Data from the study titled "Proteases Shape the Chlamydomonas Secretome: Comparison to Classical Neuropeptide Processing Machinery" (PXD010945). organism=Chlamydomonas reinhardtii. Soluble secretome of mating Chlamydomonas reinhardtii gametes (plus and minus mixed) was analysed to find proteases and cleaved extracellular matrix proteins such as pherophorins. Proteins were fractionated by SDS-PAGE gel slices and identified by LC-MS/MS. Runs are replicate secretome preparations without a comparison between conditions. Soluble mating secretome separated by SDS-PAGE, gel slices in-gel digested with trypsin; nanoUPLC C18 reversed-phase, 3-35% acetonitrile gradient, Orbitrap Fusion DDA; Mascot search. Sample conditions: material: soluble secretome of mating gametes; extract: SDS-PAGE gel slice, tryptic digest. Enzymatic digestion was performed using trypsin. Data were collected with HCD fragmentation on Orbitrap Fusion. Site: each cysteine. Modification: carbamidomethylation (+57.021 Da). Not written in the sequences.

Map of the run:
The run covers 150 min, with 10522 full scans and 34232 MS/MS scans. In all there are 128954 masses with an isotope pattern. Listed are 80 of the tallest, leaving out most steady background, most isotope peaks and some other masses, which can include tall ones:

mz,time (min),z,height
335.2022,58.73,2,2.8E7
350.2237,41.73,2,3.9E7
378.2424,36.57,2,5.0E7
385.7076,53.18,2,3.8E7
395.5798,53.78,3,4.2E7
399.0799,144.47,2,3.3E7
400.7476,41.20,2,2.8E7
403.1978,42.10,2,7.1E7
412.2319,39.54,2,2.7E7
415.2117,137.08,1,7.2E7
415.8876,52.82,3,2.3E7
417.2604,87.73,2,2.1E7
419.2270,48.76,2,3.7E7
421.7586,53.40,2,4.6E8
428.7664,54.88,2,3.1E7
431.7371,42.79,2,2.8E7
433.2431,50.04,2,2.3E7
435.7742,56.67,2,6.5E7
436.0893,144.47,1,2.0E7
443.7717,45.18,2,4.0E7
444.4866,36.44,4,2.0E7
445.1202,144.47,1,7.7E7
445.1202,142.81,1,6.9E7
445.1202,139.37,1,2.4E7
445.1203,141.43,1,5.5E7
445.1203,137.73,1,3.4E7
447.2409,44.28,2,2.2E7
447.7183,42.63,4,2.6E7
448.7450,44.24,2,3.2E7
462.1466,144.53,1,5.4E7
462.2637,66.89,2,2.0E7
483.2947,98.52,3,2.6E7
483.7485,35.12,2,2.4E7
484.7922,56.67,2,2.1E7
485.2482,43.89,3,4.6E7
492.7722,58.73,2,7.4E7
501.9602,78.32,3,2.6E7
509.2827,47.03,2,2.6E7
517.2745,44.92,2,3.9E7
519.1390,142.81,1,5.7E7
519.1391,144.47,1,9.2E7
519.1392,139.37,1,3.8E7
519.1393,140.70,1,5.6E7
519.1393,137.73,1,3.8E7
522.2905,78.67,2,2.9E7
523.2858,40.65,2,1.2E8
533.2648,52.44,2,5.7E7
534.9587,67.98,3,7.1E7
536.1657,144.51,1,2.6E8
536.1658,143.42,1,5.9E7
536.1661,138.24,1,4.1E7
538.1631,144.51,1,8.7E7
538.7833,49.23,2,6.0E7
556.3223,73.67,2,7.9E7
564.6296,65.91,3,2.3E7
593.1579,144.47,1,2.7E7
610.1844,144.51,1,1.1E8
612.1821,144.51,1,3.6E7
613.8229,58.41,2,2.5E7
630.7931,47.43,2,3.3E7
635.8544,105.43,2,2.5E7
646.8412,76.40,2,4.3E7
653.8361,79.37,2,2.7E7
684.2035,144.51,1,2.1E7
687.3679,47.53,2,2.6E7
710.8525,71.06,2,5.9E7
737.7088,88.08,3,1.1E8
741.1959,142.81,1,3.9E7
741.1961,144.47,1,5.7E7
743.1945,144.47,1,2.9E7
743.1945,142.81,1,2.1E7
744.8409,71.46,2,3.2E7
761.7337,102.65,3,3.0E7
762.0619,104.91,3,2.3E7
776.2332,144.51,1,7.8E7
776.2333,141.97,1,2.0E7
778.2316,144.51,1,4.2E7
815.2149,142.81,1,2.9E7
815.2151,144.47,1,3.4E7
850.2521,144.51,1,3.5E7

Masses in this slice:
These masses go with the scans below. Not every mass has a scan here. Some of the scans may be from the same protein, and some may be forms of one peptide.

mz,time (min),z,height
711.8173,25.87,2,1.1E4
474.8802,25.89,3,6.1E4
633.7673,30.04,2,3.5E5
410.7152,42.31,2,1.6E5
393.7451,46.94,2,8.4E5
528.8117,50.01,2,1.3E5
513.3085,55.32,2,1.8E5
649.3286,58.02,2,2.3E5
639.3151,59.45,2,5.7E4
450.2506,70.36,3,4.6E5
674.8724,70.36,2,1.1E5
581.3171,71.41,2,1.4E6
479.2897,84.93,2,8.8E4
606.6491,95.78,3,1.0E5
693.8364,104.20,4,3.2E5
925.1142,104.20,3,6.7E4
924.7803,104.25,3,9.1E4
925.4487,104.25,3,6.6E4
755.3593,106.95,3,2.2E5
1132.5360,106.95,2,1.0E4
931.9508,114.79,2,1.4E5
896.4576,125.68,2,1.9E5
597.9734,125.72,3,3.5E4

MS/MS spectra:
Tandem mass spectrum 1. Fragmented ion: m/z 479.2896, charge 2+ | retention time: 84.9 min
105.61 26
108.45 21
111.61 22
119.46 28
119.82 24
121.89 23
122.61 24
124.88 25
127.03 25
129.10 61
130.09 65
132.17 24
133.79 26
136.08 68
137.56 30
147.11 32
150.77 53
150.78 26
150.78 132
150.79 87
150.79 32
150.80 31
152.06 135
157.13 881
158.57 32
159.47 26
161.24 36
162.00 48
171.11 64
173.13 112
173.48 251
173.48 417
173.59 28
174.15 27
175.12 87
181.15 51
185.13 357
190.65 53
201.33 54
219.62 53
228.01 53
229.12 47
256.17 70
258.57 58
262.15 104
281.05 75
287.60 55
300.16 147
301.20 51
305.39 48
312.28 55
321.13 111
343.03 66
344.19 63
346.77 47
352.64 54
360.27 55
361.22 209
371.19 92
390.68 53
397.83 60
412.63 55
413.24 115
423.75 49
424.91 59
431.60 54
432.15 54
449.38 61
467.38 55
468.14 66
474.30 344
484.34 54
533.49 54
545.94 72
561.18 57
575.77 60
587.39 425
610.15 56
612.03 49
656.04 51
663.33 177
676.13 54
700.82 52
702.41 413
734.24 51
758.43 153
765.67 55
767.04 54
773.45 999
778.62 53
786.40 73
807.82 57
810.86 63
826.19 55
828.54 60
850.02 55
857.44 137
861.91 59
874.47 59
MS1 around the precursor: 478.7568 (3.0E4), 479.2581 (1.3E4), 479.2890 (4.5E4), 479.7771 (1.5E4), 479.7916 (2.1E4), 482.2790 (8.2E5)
Fragment matches: 157.13 is a2, 175.12 is y1, 185.13 is b2, 229.12 is int(DL), 256.17 is b3, 262.15 is y2, 300.16 is int(LAD), 344.19 is y3-17, 361.22 is y3, 371.19 is b4, 413.24 is int(LADL), 474.30 is y4, 587.39 is y5, 702.41 is y6, 773.45 is y7
Leading candidate: ALADLLVSR (prob. 99%)

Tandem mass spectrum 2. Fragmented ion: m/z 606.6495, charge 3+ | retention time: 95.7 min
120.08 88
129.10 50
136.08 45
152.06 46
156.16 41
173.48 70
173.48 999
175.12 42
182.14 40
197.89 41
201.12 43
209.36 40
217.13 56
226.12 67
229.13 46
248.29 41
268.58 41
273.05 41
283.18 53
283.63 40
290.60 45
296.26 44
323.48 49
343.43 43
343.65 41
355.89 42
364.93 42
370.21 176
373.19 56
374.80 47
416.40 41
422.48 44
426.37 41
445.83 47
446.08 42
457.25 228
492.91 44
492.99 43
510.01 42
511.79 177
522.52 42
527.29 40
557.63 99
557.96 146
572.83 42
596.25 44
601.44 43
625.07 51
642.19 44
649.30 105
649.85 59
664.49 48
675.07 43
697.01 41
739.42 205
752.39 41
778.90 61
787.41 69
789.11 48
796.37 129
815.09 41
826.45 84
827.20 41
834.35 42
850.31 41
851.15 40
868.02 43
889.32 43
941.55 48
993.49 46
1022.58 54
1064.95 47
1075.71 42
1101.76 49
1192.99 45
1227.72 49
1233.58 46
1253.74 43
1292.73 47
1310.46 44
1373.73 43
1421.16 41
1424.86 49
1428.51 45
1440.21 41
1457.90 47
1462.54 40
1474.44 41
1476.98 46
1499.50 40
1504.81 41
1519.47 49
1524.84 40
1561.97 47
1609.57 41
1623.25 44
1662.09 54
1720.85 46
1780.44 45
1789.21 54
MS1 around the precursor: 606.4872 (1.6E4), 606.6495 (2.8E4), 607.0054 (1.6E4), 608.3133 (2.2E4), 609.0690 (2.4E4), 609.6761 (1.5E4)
Fragment matches: 120.08 is F immonium, 175.12 is y1, 217.13 is a2, 229.13 is y4^2+, 283.18 is int(PGK), 370.21 is y7^2+, 373.19 is b3, 457.25 is y4, 511.79 is y10^2+, 557.63 is y15^3+, 557.96 is y15^3+ 13C, 649.30 is b5, 649.85 is y12^2+, 739.42 is y7, 778.90 is y14-17^2+, 787.41 is y14^2+, 796.37 is b6, 826.45 is y8, 1022.58 is y10, 1233.58 is b11
Leading candidate: FPQFEFPVSPGKPGQR (prob. 99%)

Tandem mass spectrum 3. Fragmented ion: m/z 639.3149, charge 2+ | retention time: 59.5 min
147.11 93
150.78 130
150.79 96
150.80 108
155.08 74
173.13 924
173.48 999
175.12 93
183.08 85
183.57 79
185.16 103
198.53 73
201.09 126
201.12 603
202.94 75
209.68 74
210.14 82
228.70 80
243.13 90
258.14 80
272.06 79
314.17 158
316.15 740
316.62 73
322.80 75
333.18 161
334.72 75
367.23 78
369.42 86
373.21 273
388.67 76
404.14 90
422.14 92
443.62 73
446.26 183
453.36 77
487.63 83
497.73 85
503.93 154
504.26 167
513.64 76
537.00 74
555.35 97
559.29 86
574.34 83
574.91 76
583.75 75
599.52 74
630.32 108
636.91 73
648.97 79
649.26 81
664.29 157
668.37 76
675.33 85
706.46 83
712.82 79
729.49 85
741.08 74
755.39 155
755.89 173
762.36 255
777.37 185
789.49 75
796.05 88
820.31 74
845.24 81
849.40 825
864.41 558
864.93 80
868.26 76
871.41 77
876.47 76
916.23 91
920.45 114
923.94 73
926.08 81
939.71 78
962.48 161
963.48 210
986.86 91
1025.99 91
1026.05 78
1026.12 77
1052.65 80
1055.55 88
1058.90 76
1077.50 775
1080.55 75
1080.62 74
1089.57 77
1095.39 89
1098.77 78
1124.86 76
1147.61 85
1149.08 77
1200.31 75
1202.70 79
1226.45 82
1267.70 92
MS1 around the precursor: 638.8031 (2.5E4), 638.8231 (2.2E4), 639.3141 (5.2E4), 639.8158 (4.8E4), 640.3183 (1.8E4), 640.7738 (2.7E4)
Fragment matches: 147.11 is y1, 173.13 is a2, 201.12 is b2, 258.14 is y2-18, 316.15 is b3, 333.18 is y3, 404.14 is int(SSND), 446.26 is y4, 675.33 is y6, 762.36 is y7, 849.40 is y8, 962.48 is y9, 1077.50 is y10
Leading candidate: SLDISSNDLGEK (prob. 99%)

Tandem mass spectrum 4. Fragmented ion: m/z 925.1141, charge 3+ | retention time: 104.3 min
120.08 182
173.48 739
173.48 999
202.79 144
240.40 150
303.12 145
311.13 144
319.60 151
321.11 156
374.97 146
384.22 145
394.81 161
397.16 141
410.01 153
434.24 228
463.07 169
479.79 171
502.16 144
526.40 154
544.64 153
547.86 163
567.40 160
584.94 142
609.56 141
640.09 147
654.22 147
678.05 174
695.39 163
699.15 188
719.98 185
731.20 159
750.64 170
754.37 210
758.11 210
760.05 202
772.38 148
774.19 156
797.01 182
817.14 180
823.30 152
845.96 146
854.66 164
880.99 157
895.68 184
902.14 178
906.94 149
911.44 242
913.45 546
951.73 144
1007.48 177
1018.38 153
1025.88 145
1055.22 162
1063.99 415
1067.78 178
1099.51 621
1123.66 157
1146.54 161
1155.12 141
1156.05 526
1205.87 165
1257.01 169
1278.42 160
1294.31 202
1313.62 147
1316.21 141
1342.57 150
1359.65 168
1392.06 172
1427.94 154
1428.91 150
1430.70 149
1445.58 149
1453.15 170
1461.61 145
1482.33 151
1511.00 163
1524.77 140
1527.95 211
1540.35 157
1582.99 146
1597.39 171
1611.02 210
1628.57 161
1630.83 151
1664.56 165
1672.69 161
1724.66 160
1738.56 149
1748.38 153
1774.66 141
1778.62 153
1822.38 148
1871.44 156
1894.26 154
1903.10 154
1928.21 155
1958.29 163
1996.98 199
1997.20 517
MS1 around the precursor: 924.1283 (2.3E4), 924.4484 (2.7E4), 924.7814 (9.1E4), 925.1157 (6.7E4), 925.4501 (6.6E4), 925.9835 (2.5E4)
Fragment matches: 120.08 is F immonium, 913.45 is y15^2+, 1063.99 is y18^2+, 1099.51 is y19^2+, 1156.05 is y20^2+, 1313.62 is b24^2+
Leading candidate: SGFGLLADADPLWTEDRETQGHQTK isolated at M+1 (prob. 60%)

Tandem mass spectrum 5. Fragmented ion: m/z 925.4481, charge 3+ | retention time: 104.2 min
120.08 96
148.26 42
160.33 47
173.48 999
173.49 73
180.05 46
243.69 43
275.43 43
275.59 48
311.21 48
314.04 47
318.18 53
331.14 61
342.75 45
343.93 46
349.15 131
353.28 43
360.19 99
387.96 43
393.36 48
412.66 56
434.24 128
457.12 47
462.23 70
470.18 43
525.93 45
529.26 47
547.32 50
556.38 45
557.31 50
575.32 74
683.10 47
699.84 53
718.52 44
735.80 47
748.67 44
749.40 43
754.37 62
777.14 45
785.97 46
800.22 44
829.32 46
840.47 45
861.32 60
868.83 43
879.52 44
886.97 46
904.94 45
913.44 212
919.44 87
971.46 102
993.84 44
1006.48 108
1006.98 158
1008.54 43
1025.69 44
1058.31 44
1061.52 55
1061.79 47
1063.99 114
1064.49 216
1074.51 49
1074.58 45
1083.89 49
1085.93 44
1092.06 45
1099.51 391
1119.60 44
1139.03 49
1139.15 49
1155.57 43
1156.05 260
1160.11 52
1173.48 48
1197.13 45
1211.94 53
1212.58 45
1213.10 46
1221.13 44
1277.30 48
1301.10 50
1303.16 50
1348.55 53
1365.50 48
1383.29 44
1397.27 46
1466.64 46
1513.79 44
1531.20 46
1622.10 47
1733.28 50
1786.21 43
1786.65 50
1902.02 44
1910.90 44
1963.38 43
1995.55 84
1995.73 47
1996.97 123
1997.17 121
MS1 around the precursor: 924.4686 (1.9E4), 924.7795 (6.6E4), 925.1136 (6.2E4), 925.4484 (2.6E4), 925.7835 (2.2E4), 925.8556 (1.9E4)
Fragment matches: 120.08 is F immonium, 318.18 is int(FGL), 331.14 is b4-18, 349.15 is b4, 434.24 is a5, 462.23 is b5, 547.32 is a6, 557.31 is b6-18, 575.32 is b6, 913.44 is y15^2+, 1006.48 is y17^2+, 1006.98 is y17^2+ 13C, 1063.99 is y18^2+, 1064.49 is y18^2+ 13C, 1099.51 is y19^2+, 1156.05 is y20^2+
Leading candidate: SGFGLLADADPLWTEDRETQGHQTK isolated at M+2 (prob. 90%)

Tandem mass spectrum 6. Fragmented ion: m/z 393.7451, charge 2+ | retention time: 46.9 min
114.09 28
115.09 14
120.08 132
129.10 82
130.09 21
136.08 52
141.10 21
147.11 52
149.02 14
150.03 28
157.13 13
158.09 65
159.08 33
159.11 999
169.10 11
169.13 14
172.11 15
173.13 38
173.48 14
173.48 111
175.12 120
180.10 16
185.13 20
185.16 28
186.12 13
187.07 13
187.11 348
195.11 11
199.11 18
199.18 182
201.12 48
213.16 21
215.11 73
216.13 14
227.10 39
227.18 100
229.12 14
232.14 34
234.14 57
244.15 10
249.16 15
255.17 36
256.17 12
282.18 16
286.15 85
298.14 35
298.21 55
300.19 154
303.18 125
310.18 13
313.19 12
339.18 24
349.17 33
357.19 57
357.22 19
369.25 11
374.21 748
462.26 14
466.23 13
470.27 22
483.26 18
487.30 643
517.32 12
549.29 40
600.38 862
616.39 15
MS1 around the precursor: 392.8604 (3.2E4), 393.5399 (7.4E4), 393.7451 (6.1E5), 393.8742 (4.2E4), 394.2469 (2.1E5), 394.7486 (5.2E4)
Fragment matches: 157.13 is int(LA-28), 158.09 is y1-17, 159.11 is a2, 169.10 is b2-18, 175.12 is y1, 185.13 is int(LA), 185.16 is int(VL-28), 187.11 is b2, 199.18 is int(LL-28), 213.16 is int(VL), 215.11 is y2-17, 227.18 is int(LL), 232.14 is y2, 244.15 is y5^2+, 256.17 is int(LAA), 282.18 is b3-18, 286.15 is y3-17, 298.21 is int(LLA), 300.19 is b3, 303.18 is y3, 313.19 is int(LAAG), 357.19 is y4-17, 369.25 is int(LLAA), 374.21 is y4, 470.27 is y5-17, 487.30 is y5, 600.38 is y6
Leading candidate: SVLLAAGR (prob. 99%)

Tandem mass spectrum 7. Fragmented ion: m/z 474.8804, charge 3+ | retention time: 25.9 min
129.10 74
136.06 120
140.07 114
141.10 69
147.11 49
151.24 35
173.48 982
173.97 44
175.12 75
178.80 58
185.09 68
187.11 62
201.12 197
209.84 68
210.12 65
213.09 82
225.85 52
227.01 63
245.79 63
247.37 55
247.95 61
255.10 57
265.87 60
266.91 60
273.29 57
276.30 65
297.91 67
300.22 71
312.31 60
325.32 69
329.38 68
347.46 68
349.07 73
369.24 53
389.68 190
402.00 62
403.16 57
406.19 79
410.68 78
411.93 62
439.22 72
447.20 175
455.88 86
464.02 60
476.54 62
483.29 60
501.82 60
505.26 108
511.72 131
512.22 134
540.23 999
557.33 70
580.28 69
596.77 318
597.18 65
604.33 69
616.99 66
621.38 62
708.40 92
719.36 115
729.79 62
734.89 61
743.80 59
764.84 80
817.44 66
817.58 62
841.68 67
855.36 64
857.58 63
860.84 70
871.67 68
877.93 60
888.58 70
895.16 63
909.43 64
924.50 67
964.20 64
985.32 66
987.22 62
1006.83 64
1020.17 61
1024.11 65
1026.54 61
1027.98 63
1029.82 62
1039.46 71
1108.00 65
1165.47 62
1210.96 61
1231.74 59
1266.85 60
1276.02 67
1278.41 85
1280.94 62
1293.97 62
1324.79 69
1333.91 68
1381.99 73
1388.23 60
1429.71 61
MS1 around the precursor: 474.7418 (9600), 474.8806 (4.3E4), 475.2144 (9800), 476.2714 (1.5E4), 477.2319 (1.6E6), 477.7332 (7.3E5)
Fragment matches: 175.12 is y1, 213.09 is b2-18, 389.68 is y6^2+, 447.20 is y7^2+, 511.72 is y8^2+, 512.22 is y8^2+ 13C, 540.23 is y9^2+, 596.77 is y10^2+
Leading candidate: ETLGEDTCDARR (prob. 99%)

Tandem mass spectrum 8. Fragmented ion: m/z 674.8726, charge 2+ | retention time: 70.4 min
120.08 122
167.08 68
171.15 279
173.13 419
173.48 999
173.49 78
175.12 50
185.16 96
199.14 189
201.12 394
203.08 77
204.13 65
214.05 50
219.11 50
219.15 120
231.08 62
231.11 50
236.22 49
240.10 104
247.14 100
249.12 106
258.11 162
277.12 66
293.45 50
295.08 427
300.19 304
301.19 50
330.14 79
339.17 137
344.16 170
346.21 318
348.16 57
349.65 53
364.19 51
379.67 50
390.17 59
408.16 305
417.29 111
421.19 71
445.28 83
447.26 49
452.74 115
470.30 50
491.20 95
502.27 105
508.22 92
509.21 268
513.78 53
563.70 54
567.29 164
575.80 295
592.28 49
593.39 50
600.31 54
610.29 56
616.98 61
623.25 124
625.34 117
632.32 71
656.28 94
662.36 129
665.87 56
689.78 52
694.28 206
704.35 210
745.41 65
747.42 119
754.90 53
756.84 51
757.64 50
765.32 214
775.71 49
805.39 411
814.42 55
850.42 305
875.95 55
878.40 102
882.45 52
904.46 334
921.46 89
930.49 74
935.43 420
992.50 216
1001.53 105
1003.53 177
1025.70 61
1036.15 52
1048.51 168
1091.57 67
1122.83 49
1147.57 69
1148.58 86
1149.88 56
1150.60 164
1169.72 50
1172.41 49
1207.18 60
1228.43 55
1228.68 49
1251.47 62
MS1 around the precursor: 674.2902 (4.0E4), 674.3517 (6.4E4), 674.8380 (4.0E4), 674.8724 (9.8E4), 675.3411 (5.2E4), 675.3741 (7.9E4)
Fragment matches: 120.08 is F immonium, 171.15 is a2, 175.12 is y1, 199.14 is b2, 300.19 is int(VVT), 344.16 is y6-17^2+, 346.21 is b3, 417.29 is a4, 445.28 is b4, 447.26 is int(FVVT), 452.74 is y8^2+, 502.27 is y9^2+, 567.29 is y5, 575.80 is y10^2+, 625.34 is y11^2+, 665.87 is precursor-18^2+, 704.35 is y6, 805.39 is y7, 904.46 is y8, 1003.53 is y9, 1150.60 is y10
Leading candidate: VVFVVTHSGFTR (prob. 99%)
Probably co-isolated: EQVAAGMGIYGPR/2 at m/z 674.84, with 258.11 is b2, 662.36 is y6, 850.42 is y8, 921.46 is y9, 992.50 is y10, 1091.57 is y11

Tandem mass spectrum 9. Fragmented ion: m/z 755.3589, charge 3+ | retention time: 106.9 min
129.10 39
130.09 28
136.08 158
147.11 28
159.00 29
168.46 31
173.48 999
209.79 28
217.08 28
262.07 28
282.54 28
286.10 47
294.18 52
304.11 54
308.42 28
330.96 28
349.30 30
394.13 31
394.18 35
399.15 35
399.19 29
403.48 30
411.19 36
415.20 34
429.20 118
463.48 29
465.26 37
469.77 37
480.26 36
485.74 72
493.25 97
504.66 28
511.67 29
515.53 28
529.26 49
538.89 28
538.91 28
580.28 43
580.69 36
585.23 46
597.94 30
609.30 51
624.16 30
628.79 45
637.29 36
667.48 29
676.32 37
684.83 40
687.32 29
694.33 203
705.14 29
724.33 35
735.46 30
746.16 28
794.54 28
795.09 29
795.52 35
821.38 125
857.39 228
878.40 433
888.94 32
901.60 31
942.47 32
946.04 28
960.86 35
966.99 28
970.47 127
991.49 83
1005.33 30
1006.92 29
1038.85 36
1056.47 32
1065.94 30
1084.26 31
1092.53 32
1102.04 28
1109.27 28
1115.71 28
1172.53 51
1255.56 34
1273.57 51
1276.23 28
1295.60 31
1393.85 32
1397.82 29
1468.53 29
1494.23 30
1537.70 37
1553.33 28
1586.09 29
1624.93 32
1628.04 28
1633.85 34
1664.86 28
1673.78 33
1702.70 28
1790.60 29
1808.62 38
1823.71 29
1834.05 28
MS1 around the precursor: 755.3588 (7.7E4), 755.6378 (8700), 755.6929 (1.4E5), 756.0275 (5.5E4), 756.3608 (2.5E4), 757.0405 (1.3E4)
Fragment matches: 129.10 is y1-18, 130.09 is y1-17, 136.08 is Y immonium, 147.11 is y1, 217.08 is int(DT), 286.10 is int(SDT-18), 294.18 is y2, 304.11 is int(SDT), 394.18 is b4, 399.15 is int(GPDE), 411.19 is y6^2+, 429.20 is b8^2+, 465.26 is a5, 480.26 is y3, 485.74 is b9^2+, 493.25 is b5, 529.26 is b10^2+, 580.28 is b6, 609.30 is y4, 637.29 is b12^2+, 676.32 is b7-18, 684.83 is b13-18^2+, 694.33 is b7, 724.33 is y5, 821.38 is y6, 857.39 is b8, 878.40 is y7, 942.47 is a9, 970.47 is b9, 991.49 is y8, 1092.53 is y9, 1172.53 is b11, 1255.56 is b12-18, 1273.57 is b12
Leading candidate: HGQAVSNYLSDTLGPDEWFK (prob. 99%)

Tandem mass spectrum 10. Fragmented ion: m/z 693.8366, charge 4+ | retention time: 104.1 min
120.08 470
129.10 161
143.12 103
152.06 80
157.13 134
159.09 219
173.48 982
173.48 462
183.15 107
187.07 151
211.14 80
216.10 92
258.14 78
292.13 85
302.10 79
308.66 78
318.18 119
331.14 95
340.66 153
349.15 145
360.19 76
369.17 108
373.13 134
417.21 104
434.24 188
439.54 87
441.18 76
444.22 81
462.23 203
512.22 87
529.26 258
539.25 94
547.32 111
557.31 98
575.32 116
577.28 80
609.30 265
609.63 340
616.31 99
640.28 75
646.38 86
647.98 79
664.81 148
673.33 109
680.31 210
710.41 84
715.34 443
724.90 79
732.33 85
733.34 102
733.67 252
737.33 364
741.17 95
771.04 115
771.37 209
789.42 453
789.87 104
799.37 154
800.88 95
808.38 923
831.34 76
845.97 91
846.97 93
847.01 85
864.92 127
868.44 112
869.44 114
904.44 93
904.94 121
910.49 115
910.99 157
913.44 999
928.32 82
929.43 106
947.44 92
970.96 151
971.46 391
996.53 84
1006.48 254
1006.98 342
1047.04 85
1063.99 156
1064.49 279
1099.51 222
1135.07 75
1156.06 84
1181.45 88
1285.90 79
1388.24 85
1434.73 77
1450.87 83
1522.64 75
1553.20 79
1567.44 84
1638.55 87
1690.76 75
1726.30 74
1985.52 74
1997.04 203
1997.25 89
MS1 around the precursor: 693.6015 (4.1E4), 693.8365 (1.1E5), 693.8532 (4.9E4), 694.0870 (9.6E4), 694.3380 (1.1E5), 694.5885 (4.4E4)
Fragment matches: 120.08 is F immonium, 129.10 is y1-18, 159.09 is W immonium, 292.13 is b3, 302.10 is int(DAD), 318.18 is int(FGL), 331.14 is b4-18, 349.15 is b4, 373.13 is int(ADAD), 434.24 is a5, 444.22 is b5-18, 462.23 is b5, 539.25 is y13^3+, 547.32 is a6, 557.31 is b6-18, 575.32 is b6, 609.30 is y15^3+, 609.63 is y15^3+ 13C, 664.81 is y11^2+, 715.34 is y12^2+, 733.34 is y19^3+, 733.67 is y19^3+ 13C, 771.04 is y20^3+, 771.37 is y20^3+ 13C, 799.37 is y13-18^2+, 808.38 is y13^2+, 864.92 is y14^2+, 904.44 is y15-18^2+, 904.94 is y15-18^2+ 13C, 913.44 is y15^2+, 929.43 is b10-18, 947.44 is b10, 970.96 is y16^2+, 1006.48 is y17^2+, 1006.98 is y17^2+ 13C, 1063.99 is y18^2+, 1064.49 is y18^2+ 13C, 1099.51 is y19^2+, 1156.06 is y20^2+
Leading candidate: SGFGLLADADPLWTEDRETQGHQTK (prob. 99%)
Probably co-isolated: GLKDDPELKPILEELESQGPAAM[Oxidation]M[Oxidation]K/4 at m/z 693.60, with 441.18 is y3, 512.22 is y4, 529.26 is b5, 680.31 is y6, 737.33 is y7, 868.44 is b8, 996.53 is b9

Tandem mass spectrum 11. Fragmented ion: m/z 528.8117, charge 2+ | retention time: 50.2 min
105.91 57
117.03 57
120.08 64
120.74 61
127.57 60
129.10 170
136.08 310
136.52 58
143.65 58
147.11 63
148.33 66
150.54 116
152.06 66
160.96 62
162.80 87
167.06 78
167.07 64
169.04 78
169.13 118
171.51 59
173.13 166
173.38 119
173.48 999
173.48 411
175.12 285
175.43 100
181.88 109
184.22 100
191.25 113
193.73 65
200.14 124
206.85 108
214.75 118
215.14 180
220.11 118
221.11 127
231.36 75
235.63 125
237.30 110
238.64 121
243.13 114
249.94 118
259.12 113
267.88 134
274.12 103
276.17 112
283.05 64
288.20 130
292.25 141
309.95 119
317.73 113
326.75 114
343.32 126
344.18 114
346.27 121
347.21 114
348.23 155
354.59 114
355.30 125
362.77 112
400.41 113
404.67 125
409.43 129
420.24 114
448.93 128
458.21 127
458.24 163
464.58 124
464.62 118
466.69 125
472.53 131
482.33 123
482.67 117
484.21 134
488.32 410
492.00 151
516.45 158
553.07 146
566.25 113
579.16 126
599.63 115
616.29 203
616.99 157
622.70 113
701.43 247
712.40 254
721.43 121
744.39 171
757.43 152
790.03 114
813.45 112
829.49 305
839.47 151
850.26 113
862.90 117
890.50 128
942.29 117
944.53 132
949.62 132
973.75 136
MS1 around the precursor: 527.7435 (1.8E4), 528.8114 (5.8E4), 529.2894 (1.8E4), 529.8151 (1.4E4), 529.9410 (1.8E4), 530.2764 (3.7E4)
Fragment matches: 175.12 is y1, 200.14 is a2, 288.20 is y2, 488.32 is y4, 701.43 is y6, 829.49 is y7
Leading candidate: INQNVTVLR (prob. 75%)

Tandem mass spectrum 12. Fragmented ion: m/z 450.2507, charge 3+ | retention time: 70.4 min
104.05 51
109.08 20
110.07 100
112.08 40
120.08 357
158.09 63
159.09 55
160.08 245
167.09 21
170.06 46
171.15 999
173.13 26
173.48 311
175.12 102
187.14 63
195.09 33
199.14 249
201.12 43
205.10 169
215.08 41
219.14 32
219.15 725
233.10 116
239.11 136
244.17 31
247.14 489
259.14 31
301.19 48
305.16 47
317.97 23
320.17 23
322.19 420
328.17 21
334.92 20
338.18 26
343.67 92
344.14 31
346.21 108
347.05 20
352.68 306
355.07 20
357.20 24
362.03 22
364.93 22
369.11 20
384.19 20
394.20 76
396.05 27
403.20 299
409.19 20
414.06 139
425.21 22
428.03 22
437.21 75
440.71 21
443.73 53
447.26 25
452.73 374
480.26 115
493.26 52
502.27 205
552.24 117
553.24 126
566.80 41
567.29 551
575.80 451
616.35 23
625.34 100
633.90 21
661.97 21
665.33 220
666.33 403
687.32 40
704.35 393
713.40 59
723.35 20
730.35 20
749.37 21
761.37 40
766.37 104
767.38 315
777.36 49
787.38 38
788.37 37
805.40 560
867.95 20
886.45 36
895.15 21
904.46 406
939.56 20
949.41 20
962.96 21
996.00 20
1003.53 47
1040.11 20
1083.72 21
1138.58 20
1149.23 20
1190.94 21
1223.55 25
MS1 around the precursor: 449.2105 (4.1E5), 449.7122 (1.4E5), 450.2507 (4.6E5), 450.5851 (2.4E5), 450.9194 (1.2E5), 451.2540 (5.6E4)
The same neutral mass as scan 8, at another charge and at about the same time. Recurring here: scan 8's y6, y7, y8, y8^2+, y9, y9^2+, y10^2+ and y11^2+.
Fragment matches: 110.07 is H immonium, 120.08 is F immonium, 158.09 is y1-17, 171.15 is a2, 173.13 is int(VT-28), 175.12 is y1, 199.14 is b2, 201.12 is int(VT), 219.15 is int(VF-28), 239.11 is int(TH), 247.14 is int(VF), 259.14 is y2-17, 320.17 is int(VTH-18), 338.18 is int(VTH), 343.67 is y6-18^2+, 346.21 is b3, 352.68 is y6^2+, 394.20 is y7-18^2+, 403.20 is y7^2+, 425.21 is int(VTHS), 443.73 is y8-18^2+, 447.26 is int(FVVT), 452.73 is y8^2+, 480.26 is y4, 493.26 is y9-18^2+, 502.27 is y9^2+, 566.80 is y10-18^2+, 567.29 is y5, 575.80 is y10^2+, 625.34 is y11^2+, 687.32 is y6-17, 704.35 is y6, 787.38 is y7-18, 788.37 is y7-17, 805.40 is y7, 886.45 is y8-18, 904.46 is y8, 1003.53 is y9
Leading candidate: VVFVVTHSGFTR (prob. 98%)

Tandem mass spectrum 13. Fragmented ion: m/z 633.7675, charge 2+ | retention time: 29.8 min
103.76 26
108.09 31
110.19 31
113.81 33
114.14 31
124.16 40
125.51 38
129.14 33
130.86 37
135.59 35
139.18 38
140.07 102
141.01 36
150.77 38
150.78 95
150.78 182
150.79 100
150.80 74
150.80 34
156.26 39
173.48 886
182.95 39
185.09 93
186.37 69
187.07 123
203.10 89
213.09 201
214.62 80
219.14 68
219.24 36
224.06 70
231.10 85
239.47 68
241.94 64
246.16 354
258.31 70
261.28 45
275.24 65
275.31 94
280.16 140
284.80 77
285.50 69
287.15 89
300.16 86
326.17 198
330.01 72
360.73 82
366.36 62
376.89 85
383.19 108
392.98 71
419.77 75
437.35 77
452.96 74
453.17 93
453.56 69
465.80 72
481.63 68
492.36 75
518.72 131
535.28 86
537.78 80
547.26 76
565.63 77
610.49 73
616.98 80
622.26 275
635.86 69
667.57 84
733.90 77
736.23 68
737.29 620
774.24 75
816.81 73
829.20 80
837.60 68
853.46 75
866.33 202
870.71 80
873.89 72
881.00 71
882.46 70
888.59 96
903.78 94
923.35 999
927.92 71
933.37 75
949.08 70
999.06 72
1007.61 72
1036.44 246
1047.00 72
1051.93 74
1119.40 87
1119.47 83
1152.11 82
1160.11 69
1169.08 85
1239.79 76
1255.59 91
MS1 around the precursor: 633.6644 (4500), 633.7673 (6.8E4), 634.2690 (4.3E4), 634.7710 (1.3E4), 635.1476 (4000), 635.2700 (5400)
Fragment matches: 203.10 is a2, 213.09 is b2-18, 231.10 is b2, 246.16 is y2, 300.16 is int(LGE), 326.17 is b3-18, 383.19 is b4-18, 453.17 is y8-18^2+, 518.72 is y9^2+, 622.26 is y5, 737.29 is y6, 866.33 is y7, 923.35 is y8, 1036.44 is y9, 1119.47 is y10-18
Leading candidate: ETLGEDTCDAR (prob. 99%)

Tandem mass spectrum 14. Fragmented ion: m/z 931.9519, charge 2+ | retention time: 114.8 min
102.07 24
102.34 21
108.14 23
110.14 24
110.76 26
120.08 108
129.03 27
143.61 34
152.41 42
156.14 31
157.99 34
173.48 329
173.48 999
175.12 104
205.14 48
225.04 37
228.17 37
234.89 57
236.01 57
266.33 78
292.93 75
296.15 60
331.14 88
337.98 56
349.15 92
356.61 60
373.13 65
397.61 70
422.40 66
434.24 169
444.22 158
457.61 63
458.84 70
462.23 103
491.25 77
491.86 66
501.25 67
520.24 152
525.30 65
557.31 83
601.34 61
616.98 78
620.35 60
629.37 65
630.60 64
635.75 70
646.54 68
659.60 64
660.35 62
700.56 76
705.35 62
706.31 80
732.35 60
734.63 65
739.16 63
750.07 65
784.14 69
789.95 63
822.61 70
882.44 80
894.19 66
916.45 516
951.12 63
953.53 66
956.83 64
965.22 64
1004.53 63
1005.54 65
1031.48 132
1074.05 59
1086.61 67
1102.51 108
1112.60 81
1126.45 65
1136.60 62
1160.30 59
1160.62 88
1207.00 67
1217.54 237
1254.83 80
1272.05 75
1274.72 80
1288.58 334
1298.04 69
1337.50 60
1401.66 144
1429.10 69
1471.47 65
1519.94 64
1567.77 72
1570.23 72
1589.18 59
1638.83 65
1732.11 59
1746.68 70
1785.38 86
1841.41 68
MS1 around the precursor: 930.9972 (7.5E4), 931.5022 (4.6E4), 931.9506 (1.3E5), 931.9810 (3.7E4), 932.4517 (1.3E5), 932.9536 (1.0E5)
Fragment matches: 120.08 is F immonium, 175.12 is y1, 331.14 is b4-18, 349.15 is b4, 373.13 is int(ADAD), 434.24 is a5, 444.22 is b5-18, 462.23 is b5, 520.24 is y4, 557.31 is b6-18, 706.31 is y5, 916.45 is y7, 1031.48 is y8, 1102.51 is y9, 1217.54 is y10, 1288.58 is y11, 1401.66 is y12
Leading candidate: SGFGLLADADPLWTEDR (prob. 99%)

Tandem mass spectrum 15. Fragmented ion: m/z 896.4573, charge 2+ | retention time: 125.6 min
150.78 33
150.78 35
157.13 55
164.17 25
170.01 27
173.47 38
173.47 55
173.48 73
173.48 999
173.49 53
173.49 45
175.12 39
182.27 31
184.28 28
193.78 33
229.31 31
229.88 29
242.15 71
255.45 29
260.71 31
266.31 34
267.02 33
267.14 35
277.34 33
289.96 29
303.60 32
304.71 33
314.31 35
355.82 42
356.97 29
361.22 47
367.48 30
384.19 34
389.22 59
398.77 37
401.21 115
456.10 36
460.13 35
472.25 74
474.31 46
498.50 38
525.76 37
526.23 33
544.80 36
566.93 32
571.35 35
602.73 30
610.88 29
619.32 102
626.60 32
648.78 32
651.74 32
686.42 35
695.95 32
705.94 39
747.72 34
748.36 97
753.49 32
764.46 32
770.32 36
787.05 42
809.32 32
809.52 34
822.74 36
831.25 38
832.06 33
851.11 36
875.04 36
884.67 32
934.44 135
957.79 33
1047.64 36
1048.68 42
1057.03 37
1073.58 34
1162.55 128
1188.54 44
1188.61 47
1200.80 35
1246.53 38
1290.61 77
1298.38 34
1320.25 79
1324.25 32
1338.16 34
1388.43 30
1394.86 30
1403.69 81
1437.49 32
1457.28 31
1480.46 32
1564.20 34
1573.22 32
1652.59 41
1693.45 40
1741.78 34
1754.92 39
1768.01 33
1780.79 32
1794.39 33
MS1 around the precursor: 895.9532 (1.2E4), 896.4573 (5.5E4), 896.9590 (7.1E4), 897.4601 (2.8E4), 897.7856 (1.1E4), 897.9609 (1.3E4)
Fragment matches: 157.13 is a2, 175.12 is y1, 242.15 is b3, 361.22 is a4, 384.19 is y3-17, 389.22 is b4, 401.21 is y3, 472.25 is y4, 619.32 is y5, 748.36 is y6, 934.44 is y7, 1162.55 is y9, 1290.61 is y10, 1403.69 is y11
Leading candidate: ALGFLQDLWEFAPER (prob. 99%)

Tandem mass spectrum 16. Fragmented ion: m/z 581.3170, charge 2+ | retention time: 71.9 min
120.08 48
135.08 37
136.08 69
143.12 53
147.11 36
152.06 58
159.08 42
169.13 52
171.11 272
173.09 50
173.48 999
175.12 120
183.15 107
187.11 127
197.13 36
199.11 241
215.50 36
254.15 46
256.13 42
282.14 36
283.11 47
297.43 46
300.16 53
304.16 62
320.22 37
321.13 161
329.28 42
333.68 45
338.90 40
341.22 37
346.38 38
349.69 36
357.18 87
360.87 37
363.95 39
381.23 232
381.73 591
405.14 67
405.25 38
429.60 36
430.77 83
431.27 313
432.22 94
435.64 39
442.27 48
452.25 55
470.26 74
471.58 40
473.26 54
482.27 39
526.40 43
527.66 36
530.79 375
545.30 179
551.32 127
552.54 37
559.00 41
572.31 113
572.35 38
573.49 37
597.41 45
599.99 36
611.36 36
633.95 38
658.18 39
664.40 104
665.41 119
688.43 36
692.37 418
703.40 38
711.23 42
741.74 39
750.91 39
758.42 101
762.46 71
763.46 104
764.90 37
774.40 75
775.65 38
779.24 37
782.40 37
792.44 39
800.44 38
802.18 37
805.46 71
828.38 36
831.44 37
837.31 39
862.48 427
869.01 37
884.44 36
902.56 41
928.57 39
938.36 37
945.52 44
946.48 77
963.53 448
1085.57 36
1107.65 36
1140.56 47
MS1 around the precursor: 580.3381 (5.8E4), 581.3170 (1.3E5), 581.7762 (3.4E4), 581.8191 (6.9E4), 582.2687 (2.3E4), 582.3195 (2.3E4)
Fragment matches: 120.08 is F immonium, 171.11 is a2, 175.12 is y1, 199.11 is b2, 256.13 is int(PTG), 282.14 is b3-18, 300.16 is b3, 304.16 is y2, 357.18 is b4, 431.27 is int(GLFI), 432.22 is y3, 442.27 is a5, 452.25 is b5-18, 470.26 is b5, 473.26 is y8-18^2+, 482.27 is y8^2+, 530.79 is y9^2+, 545.30 is y4, 572.31 is precursor-18^2+, 692.37 is y5, 805.46 is y6, 862.48 is y7, 945.52 is y8-18, 963.53 is y8
Leading candidate: TPTGLFIQER (prob. 99%)

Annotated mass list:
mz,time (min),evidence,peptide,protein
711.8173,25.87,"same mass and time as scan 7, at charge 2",ETLGEDTCDARR,Phosphoglycerate mutase (A0A2K3DQE1)
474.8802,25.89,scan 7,ETLGEDTCDARR,Phosphoglycerate mutase (A0A2K3DQE1)
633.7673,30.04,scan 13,ETLGEDTCDAR,Phosphoglycerate mutase (A0A2K3DQE1)
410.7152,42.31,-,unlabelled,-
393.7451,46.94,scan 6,SVLLAAGR,Phosphoglycerate mutase (A0A2K3DQE1)
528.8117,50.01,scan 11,INQNVTVLR (uncertain),"Uncharacterized protein (A8IIT0), if the peptide is right"
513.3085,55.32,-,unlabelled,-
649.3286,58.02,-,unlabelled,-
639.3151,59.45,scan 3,SLDISSNDLGEK,Uncharacterized protein (A8IIT0)
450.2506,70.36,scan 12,VVFVVTHSGFTR,Phosphoglycerate mutase (A0A2K3DQE1)
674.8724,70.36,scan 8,VVFVVTHSGFTR,Phosphoglycerate mutase (A0A2K3DQE1)
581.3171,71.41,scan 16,TPTGLFIQER,Phosphoglycerate mutase (A0A2K3DQE1)
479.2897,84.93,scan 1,ALADLLVSR,Uncharacterized protein (A8IIT0)
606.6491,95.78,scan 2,FPQFEFPVSPGKPGQR,Phosphoglycerate mutase (A0A2K3DQE1)
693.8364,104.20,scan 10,SGFGLLADADPLWTEDRETQGHQTK,Phosphoglycerate mutase (A0A2K3DQE1)
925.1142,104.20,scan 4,SGFGLLADADPLWTEDRETQGHQTK isolated at M+1 (uncertain),"Phosphoglycerate mutase (A0A2K3DQE1), if the peptide is right"
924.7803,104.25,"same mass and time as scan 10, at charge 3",SGFGLLADADPLWTEDRETQGHQTK,Phosphoglycerate mutase (A0A2K3DQE1)
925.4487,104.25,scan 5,SGFGLLADADPLWTEDRETQGHQTK isolated at M+2,Phosphoglycerate mutase (A0A2K3DQE1)
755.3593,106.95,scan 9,HGQAVSNYLSDTLGPDEWFK,Phosphoglycerate mutase (A0A2K3DQE1)
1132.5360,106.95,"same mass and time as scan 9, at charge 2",HGQAVSNYLSDTLGPDEWFK,Phosphoglycerate mutase (A0A2K3DQE1)
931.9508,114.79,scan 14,SGFGLLADADPLWTEDR,Phosphoglycerate mutase (A0A2K3DQE1)
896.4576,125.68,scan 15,ALGFLQDLWEFAPER,Phosphoglycerate mutase (A0A2K3DQE1)
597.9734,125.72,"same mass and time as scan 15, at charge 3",ALGFLQDLWEFAPER,Phosphoglycerate mutase (A0A2K3DQE1)

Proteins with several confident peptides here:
- Scans 1 and 3: 2 peptides of Uncharacterized protein (CHLRE_10g438500v5, A8IIT0). These scans cover residues 123-131 and 165-176 of its 344 residues. Scan 11 may belong here too.
- Scans 2, 5, 6, 7, 8, 9, 10, 12, 13, 14, 15 and 16: 10 peptides of Phosphoglycerate mutase (CHLRE_06g293150v5, A0A2K3DQE1). These scans cover residues 55-64, 105-124, 209-220, 247-287 and 289-323 of its 350 residues. Scan 4 may belong here too.